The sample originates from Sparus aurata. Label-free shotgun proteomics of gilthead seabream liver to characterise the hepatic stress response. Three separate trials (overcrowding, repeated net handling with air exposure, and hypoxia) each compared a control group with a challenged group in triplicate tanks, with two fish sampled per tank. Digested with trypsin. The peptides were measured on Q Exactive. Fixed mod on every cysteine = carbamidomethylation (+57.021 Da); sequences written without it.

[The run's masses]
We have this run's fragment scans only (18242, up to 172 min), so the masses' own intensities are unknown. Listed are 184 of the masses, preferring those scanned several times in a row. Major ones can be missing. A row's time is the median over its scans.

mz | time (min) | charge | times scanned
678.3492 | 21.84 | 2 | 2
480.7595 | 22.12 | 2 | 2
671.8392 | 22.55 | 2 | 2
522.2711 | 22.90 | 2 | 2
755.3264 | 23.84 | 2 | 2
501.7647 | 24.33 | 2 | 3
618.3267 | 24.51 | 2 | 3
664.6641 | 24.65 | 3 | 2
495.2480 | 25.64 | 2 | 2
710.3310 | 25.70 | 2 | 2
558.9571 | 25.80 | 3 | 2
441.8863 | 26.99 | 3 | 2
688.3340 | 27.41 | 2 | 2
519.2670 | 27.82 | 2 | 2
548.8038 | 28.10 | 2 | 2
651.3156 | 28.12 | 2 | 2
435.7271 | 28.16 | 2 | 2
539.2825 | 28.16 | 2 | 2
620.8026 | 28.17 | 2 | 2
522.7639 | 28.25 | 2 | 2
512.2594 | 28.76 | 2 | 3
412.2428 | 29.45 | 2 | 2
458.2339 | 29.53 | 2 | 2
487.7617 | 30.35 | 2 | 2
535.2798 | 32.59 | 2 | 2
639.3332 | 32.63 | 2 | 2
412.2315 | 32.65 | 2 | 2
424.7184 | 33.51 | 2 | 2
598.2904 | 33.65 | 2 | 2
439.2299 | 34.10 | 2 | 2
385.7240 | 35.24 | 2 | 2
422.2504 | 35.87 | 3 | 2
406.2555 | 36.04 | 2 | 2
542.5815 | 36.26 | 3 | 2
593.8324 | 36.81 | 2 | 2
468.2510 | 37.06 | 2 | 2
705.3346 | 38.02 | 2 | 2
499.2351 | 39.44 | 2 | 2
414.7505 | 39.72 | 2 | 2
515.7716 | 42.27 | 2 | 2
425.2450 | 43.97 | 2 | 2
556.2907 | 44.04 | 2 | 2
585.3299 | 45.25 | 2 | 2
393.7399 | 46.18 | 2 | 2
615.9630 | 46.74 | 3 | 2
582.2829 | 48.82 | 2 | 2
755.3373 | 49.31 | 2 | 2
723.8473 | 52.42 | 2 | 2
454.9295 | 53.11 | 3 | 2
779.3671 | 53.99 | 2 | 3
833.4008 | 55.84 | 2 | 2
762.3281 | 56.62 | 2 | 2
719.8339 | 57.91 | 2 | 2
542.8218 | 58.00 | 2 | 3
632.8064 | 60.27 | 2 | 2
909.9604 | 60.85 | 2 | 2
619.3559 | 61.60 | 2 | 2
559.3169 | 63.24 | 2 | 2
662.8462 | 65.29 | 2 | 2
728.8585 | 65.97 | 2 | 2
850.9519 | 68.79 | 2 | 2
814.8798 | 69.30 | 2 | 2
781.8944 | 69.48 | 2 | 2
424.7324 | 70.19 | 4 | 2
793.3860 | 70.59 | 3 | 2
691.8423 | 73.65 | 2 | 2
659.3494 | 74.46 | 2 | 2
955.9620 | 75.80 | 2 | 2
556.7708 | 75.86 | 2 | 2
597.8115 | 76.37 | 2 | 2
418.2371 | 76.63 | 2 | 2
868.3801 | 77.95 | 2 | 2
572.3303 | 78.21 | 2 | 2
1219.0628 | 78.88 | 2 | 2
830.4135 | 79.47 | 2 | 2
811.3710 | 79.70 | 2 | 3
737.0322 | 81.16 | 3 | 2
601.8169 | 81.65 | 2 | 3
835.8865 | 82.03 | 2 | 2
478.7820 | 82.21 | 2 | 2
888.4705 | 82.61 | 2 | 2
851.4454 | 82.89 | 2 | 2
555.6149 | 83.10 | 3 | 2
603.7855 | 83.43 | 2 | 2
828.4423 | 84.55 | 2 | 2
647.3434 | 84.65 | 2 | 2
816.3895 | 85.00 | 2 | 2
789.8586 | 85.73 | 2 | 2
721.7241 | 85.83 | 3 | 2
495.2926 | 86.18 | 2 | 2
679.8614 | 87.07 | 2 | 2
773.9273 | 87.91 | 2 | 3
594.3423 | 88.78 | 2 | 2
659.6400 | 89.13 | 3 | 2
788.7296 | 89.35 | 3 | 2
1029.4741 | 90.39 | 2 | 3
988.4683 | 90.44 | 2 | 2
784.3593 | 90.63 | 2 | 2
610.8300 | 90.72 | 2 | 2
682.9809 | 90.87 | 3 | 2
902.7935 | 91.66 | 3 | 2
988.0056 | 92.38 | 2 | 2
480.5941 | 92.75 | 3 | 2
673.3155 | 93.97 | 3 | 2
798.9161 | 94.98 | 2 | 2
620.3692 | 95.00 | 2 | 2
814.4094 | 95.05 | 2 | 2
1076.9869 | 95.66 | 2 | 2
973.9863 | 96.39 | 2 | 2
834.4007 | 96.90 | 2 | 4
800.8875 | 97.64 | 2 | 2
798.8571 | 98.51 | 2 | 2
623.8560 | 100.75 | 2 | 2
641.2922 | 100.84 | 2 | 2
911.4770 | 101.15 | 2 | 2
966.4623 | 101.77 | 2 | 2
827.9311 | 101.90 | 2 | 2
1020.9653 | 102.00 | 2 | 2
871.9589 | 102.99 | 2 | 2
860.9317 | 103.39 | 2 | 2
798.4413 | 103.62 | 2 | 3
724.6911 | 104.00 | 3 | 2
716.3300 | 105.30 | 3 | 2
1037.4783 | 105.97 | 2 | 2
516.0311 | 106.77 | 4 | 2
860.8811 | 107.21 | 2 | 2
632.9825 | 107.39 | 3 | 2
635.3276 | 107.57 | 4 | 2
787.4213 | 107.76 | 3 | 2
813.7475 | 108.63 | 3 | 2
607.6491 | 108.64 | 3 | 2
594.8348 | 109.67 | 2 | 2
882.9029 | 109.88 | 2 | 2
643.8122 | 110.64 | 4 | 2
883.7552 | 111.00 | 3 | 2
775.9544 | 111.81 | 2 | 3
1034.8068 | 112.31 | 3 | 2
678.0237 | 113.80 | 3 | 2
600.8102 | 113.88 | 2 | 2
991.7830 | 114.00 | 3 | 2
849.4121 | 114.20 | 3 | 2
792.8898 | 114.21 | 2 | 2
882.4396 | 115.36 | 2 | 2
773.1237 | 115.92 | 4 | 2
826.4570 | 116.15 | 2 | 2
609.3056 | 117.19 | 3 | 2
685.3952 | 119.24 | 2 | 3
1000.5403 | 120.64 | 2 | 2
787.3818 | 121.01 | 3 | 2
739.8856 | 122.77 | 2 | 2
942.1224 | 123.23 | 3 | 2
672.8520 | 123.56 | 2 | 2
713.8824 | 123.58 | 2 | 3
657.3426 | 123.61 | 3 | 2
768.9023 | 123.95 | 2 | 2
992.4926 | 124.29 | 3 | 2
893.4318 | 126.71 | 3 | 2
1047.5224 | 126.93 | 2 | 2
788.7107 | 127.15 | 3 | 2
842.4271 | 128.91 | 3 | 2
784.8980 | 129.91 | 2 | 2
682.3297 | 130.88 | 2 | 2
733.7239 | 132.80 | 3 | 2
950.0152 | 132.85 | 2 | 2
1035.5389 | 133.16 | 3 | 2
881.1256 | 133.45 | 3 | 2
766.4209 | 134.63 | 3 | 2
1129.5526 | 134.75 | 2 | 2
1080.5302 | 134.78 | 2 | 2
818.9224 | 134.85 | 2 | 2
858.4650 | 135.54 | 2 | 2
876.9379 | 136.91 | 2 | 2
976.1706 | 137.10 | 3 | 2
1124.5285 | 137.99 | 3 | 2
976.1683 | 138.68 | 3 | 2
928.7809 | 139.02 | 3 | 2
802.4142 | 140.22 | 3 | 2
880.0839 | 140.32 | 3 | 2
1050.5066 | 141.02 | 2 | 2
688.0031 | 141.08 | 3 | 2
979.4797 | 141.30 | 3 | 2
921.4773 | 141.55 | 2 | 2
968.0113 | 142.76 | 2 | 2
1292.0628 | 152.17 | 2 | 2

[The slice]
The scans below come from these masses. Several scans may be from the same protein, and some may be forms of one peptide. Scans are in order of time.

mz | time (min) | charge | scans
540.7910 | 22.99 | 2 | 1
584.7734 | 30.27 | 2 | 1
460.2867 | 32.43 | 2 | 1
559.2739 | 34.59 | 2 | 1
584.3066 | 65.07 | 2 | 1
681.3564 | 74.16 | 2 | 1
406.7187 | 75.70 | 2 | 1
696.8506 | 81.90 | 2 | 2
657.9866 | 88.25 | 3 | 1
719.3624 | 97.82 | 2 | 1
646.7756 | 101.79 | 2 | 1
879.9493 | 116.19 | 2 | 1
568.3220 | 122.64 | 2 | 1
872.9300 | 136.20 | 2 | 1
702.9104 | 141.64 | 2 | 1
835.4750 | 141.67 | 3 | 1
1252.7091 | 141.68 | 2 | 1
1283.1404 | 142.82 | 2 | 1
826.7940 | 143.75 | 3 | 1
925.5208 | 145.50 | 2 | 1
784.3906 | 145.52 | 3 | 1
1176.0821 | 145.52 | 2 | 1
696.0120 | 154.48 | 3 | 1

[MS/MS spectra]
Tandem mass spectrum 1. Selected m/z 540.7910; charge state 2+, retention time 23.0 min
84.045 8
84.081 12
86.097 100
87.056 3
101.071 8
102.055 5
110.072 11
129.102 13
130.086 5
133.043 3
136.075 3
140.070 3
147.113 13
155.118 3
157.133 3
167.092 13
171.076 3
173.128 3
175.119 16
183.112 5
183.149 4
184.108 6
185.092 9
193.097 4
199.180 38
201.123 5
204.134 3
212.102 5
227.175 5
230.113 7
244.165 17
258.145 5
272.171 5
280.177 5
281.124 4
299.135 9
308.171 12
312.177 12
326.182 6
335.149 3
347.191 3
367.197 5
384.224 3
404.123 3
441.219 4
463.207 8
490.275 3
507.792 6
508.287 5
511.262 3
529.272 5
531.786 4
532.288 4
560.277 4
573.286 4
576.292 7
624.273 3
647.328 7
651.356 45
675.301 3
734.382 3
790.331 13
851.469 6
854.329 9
Candidates, best first:
1. QTSIPIEHR	90%
Fragment annotation: 84.045 is imm E-H2O | 86.097 is imm L/I | 101.071 is a1 | 102.055 is imm E | 110.072 is imm H | 173.128 is int SI-CO | 175.119 is y1 | 183.112 is int SI-H2O | 201.123 is int SI | 212.102 is b2-H2O | 230.113 is b2 | 299.135 is b3-H2O | 312.177 is y2 | 326.182 is y5(2+) | 441.219 is y3 | 531.786 is prec-H2O(2+) | 532.288 is prec-H2O(2+) iso1 | 651.356 is y5 | 851.469 is y7

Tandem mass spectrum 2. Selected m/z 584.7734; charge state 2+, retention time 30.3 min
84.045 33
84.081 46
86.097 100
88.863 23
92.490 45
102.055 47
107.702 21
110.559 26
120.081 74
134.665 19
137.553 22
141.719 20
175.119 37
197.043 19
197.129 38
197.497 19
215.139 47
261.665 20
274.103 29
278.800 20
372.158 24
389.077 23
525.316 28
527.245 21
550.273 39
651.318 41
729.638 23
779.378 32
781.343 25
Candidates, best first: unknown

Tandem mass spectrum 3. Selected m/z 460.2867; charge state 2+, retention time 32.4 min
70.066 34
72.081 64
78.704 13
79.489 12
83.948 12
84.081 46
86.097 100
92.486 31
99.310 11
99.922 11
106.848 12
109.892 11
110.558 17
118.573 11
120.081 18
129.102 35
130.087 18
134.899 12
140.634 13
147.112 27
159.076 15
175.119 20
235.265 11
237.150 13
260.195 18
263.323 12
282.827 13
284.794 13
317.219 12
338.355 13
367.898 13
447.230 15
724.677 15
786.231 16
Candidates, best first: unidentified

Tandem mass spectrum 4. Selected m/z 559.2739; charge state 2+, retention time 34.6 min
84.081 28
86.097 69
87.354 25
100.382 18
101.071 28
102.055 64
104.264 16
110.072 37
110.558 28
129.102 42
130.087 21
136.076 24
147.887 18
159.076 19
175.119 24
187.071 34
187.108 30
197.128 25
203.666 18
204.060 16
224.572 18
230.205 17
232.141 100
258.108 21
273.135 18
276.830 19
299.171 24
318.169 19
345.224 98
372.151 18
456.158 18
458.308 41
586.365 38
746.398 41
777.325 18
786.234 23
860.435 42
Candidates, best first:
1. AGENCQLLGR	99%
Fragment annotation: 86.097 is imm L/I | 101.071 is a2 | 102.055 is imm E | 159.076 is int GE-CO | 175.119 is y1 | 187.071 is int GE | 232.141 is y2 | 258.108 is b3 | 345.224 is y3 | 372.151 is b4 | 458.308 is y4 | 586.365 is y5 | 746.398 is y6 | 860.435 is y7

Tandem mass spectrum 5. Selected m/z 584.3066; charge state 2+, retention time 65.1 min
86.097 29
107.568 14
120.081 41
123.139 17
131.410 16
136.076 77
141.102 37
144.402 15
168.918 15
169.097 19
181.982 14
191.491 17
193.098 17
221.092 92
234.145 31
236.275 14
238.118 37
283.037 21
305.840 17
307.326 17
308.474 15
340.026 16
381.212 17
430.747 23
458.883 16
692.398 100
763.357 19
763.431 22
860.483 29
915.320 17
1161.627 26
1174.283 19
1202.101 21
Candidates, best first:
1. YGSPAPTIFSK	99%
Fragment annotation: 86.097 is imm L/I | 120.081 is imm F | 136.076 is imm Y | 141.102 is int PA-CO | 169.097 is int PA | 193.098 is a2 | 221.092 is b2 | 234.145 is y2 | 381.212 is y3 | 430.747 is y8(2+) | 692.398 is y6 | 763.431 is y7 | 860.483 is y8

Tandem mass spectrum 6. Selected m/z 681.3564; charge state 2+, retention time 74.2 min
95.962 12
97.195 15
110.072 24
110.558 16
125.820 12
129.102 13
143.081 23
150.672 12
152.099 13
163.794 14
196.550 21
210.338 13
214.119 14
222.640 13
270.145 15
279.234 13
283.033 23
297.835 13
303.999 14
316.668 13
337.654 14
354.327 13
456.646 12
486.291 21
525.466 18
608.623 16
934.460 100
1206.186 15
Candidates, best first:
1. AAATLPYAEGLER	90%
Fragment annotation: 143.081 is b2 | 214.119 is b3 | 934.460 is y8

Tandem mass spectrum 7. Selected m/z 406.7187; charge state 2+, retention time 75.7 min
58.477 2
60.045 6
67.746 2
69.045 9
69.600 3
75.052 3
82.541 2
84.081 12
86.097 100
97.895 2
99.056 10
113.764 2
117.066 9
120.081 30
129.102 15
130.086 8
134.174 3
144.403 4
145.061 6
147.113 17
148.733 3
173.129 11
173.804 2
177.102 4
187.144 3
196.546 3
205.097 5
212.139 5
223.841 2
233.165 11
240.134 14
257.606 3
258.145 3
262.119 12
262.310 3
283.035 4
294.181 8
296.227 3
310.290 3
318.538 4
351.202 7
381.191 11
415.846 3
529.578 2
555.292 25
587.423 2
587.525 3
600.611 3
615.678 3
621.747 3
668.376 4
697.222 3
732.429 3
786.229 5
Candidates, best first:
1. GSLFGGFK	99%
Fragment annotation: 60.045 is imm S | 84.081 is imm K-NH3 | 86.097 is imm L/I | 117.066 is a2 | 120.081 is imm F | 129.102 is y1-H2O | 130.086 is y1-NH3 | 145.061 is b2 | 147.113 is y1 | 177.102 is int FG-CO | 205.097 is int FG | 240.134 is b3-H2O | 258.145 is b3 | 262.119 is int FGG | 294.181 is y2 | 351.202 is y3 | 555.292 is y5 | 668.376 is y6

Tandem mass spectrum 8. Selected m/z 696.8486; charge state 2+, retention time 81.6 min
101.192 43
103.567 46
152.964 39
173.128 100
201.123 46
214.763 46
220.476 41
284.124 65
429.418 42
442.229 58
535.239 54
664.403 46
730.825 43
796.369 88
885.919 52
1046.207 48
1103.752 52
Candidates, best first:
1. SIPADIIYEDEK	60%
2. none of these	40%
Fragment annotation: 173.128 is a2 | 201.123 is b2 | 284.124 is int PAD | 796.369 is y6

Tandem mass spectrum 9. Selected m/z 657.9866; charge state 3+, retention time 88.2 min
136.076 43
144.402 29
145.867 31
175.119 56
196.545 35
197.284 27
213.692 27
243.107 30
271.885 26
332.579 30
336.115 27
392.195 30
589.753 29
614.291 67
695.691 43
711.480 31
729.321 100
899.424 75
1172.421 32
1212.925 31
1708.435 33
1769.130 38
Candidates, best first:
1. LPQNVKDDYGLDFYER	90%
Fragment annotation: 136.076 is imm Y | 175.119 is y1 | 614.291 is y4 | 729.321 is y5 | 899.424 is y7

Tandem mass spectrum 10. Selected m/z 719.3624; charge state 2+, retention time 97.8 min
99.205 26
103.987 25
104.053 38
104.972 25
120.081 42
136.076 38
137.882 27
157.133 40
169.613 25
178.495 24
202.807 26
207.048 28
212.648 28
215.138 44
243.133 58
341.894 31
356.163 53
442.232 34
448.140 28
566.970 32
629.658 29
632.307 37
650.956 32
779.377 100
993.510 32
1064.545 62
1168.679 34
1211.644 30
Candidates, best first:
1. ELMATLFNSGQAR	90%
Fragment annotation: 104.053 is imm M | 120.081 is imm F | 215.138 is a2 | 243.133 is b2 | 356.163 is b3-H2O | 632.307 is y6 | 779.377 is y7 | 993.510 is y9 | 1064.545 is y10

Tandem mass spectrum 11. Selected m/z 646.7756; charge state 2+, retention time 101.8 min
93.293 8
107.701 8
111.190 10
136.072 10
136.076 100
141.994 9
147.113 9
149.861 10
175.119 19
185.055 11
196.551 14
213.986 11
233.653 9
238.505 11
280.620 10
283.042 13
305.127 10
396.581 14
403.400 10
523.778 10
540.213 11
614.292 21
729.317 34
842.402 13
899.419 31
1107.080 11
Relative to scan 9, the neutral mass is about 679.40 Da lighter. Shared peaks include scan 9's y1, y4, y5 and y7.
Candidates, best first:
1. DDYGLDFYER	99%
Fragment annotation: 136.076 is imm Y | 175.119 is y1 | 614.292 is y4 | 729.317 is y5 | 842.402 is y6 | 899.419 is y7

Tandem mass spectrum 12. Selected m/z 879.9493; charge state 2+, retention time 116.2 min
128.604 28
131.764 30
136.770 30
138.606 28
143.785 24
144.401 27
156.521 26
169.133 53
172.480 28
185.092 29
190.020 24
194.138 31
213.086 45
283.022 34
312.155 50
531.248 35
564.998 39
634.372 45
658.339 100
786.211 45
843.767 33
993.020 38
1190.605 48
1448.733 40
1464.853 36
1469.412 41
Candidates, best first:
1. DPVSGLGINFTPVEGEK	90%
Fragment annotation: 185.092 is a2 | 213.086 is b2 | 312.155 is b3 | 658.339 is y6 | 1190.605 is y11

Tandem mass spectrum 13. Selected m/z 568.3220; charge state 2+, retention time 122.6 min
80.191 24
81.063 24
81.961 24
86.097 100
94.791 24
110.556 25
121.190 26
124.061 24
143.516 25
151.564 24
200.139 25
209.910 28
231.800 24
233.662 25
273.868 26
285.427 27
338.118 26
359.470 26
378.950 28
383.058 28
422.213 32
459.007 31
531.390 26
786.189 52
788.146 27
Candidates, best first:
1. KAVPFPPSHR	60%
2. none of these	40%
Fragment annotation: 200.139 is b2

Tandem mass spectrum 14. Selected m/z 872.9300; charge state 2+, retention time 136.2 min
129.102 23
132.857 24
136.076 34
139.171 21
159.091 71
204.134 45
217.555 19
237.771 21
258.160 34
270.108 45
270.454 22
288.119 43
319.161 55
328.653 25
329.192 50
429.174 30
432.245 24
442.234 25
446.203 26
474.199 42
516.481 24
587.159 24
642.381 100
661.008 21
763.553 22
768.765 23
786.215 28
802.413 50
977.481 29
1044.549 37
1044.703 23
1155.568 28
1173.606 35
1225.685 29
Candidates, best first:
1. ASEWVQELCPLLDGK	99%
Fragment annotation: 129.102 is y1-H2O | 159.091 is imm W | 204.134 is y2 | 270.108 is b3-H2O | 288.119 is b3 | 319.161 is y3 | 432.245 is y4 | 446.203 is a4 | 474.199 is b4 | 642.381 is y6 | 802.413 is y7 | 1044.549 is y9 | 1155.568 is y10-NH3

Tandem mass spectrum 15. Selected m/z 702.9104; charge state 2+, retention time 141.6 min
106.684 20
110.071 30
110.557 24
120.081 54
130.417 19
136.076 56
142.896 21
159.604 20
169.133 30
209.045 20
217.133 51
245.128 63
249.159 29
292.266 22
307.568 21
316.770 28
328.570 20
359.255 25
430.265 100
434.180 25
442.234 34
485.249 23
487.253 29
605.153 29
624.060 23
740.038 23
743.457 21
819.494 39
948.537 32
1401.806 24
Candidates, best first:
1. VPFLEIYIPSVK	90%
Fragment annotation: 120.081 is imm F | 136.076 is imm Y | 169.133 is a2 | 430.265 is y4 | 487.253 is int PFLE | 819.494 is y7 | 948.537 is y8

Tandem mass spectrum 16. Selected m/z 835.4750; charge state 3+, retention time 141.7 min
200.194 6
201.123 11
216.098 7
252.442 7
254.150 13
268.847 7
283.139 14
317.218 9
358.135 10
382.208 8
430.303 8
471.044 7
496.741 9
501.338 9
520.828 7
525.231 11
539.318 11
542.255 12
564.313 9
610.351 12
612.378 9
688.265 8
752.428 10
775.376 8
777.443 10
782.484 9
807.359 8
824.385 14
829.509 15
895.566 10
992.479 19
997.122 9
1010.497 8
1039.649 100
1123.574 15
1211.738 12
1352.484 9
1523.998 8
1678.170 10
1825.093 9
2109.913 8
Candidates, best first:
1. IANENPGQVSLVATAPLTNLALAVK	90%
Fragment annotation: 201.123 is int SL | 216.098 is int TN | 283.139 is int PGQ | 317.218 is y3 | 358.135 is int NEN | 382.208 is int PGQV | 430.303 is y4 | 501.338 is y5 | 525.231 is b5-NH3 | 539.318 is int PLTNL | 542.255 is b5 | 610.351 is int PLTNLA | 782.484 is y16-H2O(2+) | 807.359 is b8-NH3 | 824.385 is b8 | 829.509 is y8 | 992.479 is b10-H2O | 1010.497 is b10 | 1039.649 is y10 | 1123.574 is b11 | 1211.738 is y12

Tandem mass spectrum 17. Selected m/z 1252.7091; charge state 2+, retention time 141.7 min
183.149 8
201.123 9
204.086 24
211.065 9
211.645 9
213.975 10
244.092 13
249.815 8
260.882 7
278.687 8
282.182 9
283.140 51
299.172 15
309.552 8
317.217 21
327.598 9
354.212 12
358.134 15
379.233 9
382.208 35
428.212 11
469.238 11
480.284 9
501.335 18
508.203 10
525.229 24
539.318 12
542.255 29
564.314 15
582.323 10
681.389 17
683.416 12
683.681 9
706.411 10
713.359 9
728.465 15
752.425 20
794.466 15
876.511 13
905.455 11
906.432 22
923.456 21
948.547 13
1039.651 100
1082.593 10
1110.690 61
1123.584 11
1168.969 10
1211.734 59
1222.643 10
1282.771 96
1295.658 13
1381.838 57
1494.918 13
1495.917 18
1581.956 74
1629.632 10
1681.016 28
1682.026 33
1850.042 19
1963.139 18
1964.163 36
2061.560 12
The same neutral mass as scan 16, at another charge and at about the same time. Shared peaks include scan 16's b5, b11, y3, y5, y10 and y12.
Candidates, best first:
1. IANENPGQVSLVATAPLTNLALAVK	99%
Fragment annotation: 201.123 is int SL | 244.092 is int NE | 282.182 is int APL | 283.140 is int PGQ | 299.172 is b3 | 317.217 is y3 | 358.134 is int NEN | 382.208 is int PGQV | 428.212 is b4 | 469.238 is int PGQVS | 501.335 is y5 | 525.229 is b5-NH3 | 539.318 is int PLTNL | 542.255 is b5 | 582.323 is int PGQVSL | 728.465 is y7 | 905.455 is b9-H2O | 906.432 is b9-NH3 | 923.456 is b9 | 1039.651 is y10 | 1110.690 is y11 | 1123.584 is b11 | 1211.734 is y12 | 1222.643 is b12 | 1282.771 is y13 | 1381.838 is y14 | 1494.918 is y15 | 1495.917 is y15 iso1 | 1581.956 is y16 | 1681.016 is y17 | 1682.026 is y17 iso1 | 1963.139 is y20

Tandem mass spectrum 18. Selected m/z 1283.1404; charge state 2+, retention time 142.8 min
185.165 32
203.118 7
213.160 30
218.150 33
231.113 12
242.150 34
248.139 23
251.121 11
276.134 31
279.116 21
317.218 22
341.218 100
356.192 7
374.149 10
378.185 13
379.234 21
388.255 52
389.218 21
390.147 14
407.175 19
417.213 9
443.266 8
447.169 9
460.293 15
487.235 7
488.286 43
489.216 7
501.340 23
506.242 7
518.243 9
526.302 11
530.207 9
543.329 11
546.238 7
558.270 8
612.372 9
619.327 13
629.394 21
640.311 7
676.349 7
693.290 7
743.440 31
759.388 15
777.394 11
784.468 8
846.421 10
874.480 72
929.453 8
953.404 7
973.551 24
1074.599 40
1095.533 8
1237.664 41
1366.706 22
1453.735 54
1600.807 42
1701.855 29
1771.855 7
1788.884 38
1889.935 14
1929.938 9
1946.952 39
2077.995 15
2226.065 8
Candidates, best first:
1. VLQFMGTSTFSEYTVMNQIAVAK	99%
Fragment annotation: 185.165 is a2 | 213.160 is b2 | 218.150 is y2 | 242.150 is int LQ | 248.139 is int QF-CO | 251.121 is int FM-CO | 276.134 is int QF | 279.116 is int FM | 317.218 is y3 | 341.218 is b3 | 356.192 is int NQI | 374.149 is int MNQ | 388.255 is y4 | 389.218 is int LQF | 407.175 is int QFM | 460.293 is a4 | 487.235 is int MNQI | 488.286 is b4 | 501.340 is y5 | 612.372 is y6-NH3 | 619.327 is b5 | 629.394 is y6 | 676.349 is b6 | 743.440 is y7 | 759.388 is b7-H2O | 777.394 is b7 | 846.421 is b8-H2O | 874.480 is y8 | 973.551 is y9 | 1074.599 is y10 | 1237.664 is y11 | 1366.706 is y12 | 1453.735 is y13 | 1600.807 is y14 | 1701.855 is y15 | 1771.855 is y16-NH3 | 1788.884 is y16 | 1889.935 is y17 | 1929.938 is y18-NH3 | 1946.952 is y18 | 2077.995 is y19

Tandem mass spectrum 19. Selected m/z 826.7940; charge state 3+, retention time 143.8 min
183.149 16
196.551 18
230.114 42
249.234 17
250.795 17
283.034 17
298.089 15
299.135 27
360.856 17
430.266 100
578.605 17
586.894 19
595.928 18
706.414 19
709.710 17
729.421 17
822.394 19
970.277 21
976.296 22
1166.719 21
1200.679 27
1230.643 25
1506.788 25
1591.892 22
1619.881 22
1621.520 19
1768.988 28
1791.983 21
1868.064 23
Candidates, best first:
1. QTSIPIYDRVPFLEIYIPSVK	60%
2. none of these	40%
Fragment annotation: 230.114 is b2 | 299.135 is b3-H2O | 430.266 is y4 | 706.414 is y6

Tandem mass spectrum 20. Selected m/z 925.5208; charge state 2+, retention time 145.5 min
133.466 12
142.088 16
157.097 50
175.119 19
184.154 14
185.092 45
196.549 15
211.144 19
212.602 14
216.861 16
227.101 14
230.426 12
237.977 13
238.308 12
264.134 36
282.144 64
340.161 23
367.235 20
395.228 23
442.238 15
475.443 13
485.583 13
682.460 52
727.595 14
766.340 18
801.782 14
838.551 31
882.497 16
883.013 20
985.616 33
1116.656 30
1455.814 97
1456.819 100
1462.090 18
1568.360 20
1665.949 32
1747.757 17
Candidates, best first:
1. SPPLPNQMFGVPLALLR	99%
Fragment annotation: 157.097 is a2 | 175.119 is y1 | 185.092 is b2 | 211.144 is int PL | 264.134 is b3-H2O | 282.144 is b3 | 340.161 is int PNQ | 367.235 is a4 | 395.228 is b4 | 682.460 is y6 | 838.551 is y8 | 985.616 is y9 | 1116.656 is y10 | 1455.814 is y13 | 1456.819 is y13 iso1 | 1665.949 is y15

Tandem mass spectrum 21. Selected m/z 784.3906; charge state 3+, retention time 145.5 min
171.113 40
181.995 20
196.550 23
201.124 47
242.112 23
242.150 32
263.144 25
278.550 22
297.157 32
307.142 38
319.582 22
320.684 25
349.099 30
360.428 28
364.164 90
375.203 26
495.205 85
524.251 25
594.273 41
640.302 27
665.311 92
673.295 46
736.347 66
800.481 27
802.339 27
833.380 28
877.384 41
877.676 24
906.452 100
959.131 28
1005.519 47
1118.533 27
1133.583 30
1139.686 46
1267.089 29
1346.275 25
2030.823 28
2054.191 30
Candidates, best first:
1. VEPGSTCAVFGLGAVGLAAVMGCK	90%
Fragment annotation: 171.113 is int AV | 201.124 is a2 | 242.112 is int PGS | 242.150 is int LGA | 307.142 is y2 | 349.099 is int MGC | 364.164 is y3 | 375.203 is int AVFG | 495.205 is y4 | 594.273 is y5 | 665.311 is y6 | 736.347 is y7 | 802.339 is b8 | 906.452 is y9 | 1005.519 is y10 | 1133.583 is y12

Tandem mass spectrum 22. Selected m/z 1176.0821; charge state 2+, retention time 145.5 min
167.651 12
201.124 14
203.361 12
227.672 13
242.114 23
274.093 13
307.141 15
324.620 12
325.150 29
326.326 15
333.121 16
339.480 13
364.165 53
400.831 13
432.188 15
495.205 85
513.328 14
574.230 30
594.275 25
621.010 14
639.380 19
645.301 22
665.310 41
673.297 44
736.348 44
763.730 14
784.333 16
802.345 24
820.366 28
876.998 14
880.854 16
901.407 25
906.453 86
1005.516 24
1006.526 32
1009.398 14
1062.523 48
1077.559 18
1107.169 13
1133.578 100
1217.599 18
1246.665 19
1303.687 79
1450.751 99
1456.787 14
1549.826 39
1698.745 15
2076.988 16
The same neutral mass as scan 21, at another charge and at about the same time. Recurring here: scan 21's y3, y4, y5, y6, y7, y9, y10 and y12.
Candidates, best first:
1. VEPGSTCAVFGLGAVGLAAVMGCK	99%
Fragment annotation: 201.124 is a2 | 242.114 is int PGS | 307.141 is y2 | 333.121 is int TCA | 364.165 is y3 | 432.188 is int TCAV | 495.205 is y4 | 574.230 is int PGSTCA | 594.275 is y5 | 665.310 is y6 | 736.348 is y7 | 784.333 is b8-H2O | 802.345 is b8 | 901.407 is b9 | 906.453 is y9 | 1005.516 is y10 | 1133.578 is y12 | 1246.665 is y13 | 1303.687 is y14 | 1450.751 is y15 | 1549.826 is y16

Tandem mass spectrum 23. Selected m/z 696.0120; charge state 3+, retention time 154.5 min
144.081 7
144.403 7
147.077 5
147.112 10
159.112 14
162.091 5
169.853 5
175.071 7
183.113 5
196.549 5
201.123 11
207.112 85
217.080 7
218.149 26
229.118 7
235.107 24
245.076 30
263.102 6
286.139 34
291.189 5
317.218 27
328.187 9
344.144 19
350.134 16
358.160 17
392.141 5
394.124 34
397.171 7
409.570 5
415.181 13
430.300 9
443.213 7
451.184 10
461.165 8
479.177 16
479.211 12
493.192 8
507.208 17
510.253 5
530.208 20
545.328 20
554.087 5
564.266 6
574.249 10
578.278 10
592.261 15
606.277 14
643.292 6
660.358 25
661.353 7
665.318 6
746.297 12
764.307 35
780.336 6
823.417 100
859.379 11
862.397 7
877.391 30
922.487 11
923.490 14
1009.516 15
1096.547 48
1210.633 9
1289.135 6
Candidates, best first:
1. SFDELGDIISSVYDDLVAK	99%
Fragment annotation: 147.077 is int SS-CO | 147.112 is y1 | 159.112 is y3(2+) | 175.071 is int SS | 201.123 is y2-NH3 | 207.112 is a2 | 217.080 is int DE-CO | 218.149 is y2 | 229.118 is int DI | 235.107 is b2 | 245.076 is int DE | 263.102 is int FD | 286.139 is int LGD | 317.218 is y3 | 328.187 is int DLV | 344.144 is int DDL | 350.134 is b3 | 358.160 is int DEL | 392.141 is int FDE | 394.124 is int YDD | 415.181 is int DELG | 430.300 is y4 | 443.213 is int DDLV | 451.184 is a4 | 461.165 is b4-H2O | 479.177 is b4 | 493.192 is int VYDD | 507.208 is int YDDL | 545.328 is y5 | 564.266 is a5 | 574.249 is b5-H2O | 592.261 is b5 | 660.358 is y6 | 746.297 is b7-H2O | 764.307 is b7 | 823.417 is y7 | 859.379 is b8-H2O | 877.391 is b8 | 922.487 is y8 | 1009.516 is y9 | 1096.547 is y10

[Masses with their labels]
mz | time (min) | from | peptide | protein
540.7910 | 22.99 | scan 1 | QTSIPIEHR | a variant or close relative of Sulfotransferase (A0A671VKQ3)
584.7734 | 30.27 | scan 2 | unknown | -
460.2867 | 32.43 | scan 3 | unknown | -
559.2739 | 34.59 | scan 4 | AGENCQLLGR | HSD17B14
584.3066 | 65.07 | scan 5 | YGSPAPTIFSK | HINT2
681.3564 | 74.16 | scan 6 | AAATLPYAEGLER | EHHADH
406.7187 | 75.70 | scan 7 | GSLFGGFK | Alcohol dehydrogenase 1 (A0A671WN04)
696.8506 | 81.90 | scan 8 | SIPADIIYEDEK (uncertain) | HINT2, if the peptide is right
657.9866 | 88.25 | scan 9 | LPQNVKDDYGLDFYER | DHRS9
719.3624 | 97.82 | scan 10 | ELMATLFNSGQAR | EHHADH
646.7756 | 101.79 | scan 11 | DDYGLDFYER | DHRS9
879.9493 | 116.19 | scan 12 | DPVSGLGINFTPVEGEK | nherf4b
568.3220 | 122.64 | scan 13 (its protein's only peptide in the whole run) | KAVPFPPSHR (uncertain) | PPP3CA, if the peptide is right (rests on one peptide)
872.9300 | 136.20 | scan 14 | ASEWVQELCPLLDGK | AARS
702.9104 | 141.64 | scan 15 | VPFLEIYIPSVK | Sulfotransferase (A0A671VKQ3)
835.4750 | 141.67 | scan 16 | IANENPGQVSLVATAPLTNLALAVK | si:dkey-4e7.3
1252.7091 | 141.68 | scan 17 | IANENPGQVSLVATAPLTNLALAVK | si:dkey-4e7.3
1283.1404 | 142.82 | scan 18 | VLQFMGTSTFSEYTVMNQIAVAK | Alcohol dehydrogenase 1 (A0A671WN04)
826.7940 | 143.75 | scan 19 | QTSIPIYDRVPFLEIYIPSVK (uncertain) | Sulfotransferase (A0A671VKQ3), if the peptide is right
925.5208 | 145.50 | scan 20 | SPPLPNQMFGVPLALLR | ARHGAP1
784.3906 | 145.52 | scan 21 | VEPGSTCAVFGLGAVGLAAVMGCK | Alcohol dehydrogenase 1 (A0A671WN04)
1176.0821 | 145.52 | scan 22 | VEPGSTCAVFGLGAVGLAAVMGCK | Alcohol dehydrogenase 1 (A0A671WN04)
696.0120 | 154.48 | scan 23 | SFDELGDIISSVYDDLVAK | ACLY

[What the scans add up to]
- Scans 1 and 15: 2 peptides of Sulfotransferase (LOC115584909, A0A671VKQ3) or of its close relatives. Scan 19 may belong here too.
- Scans 6 and 10: 2 peptides of Peroxisomal bifunctional enzyme (EHHADH, A0A671Z256). These scans cover residues 238-250 and 253-265 of its 719 residues.
- Scans 7, 18, 21 and 22: 3 peptides of Alcohol dehydrogenase 1 (LOC115566466, A0A671WN04). These scans cover residues 139-161, 191-214 and 317-324 of its 398 residues.
- Scans 9 and 11: 2 peptides of Dehydrogenase/reductase (SDR family) member 9 (DHRS9, A0A671TML1). These scans cover residues 230-245 of its 317 residues.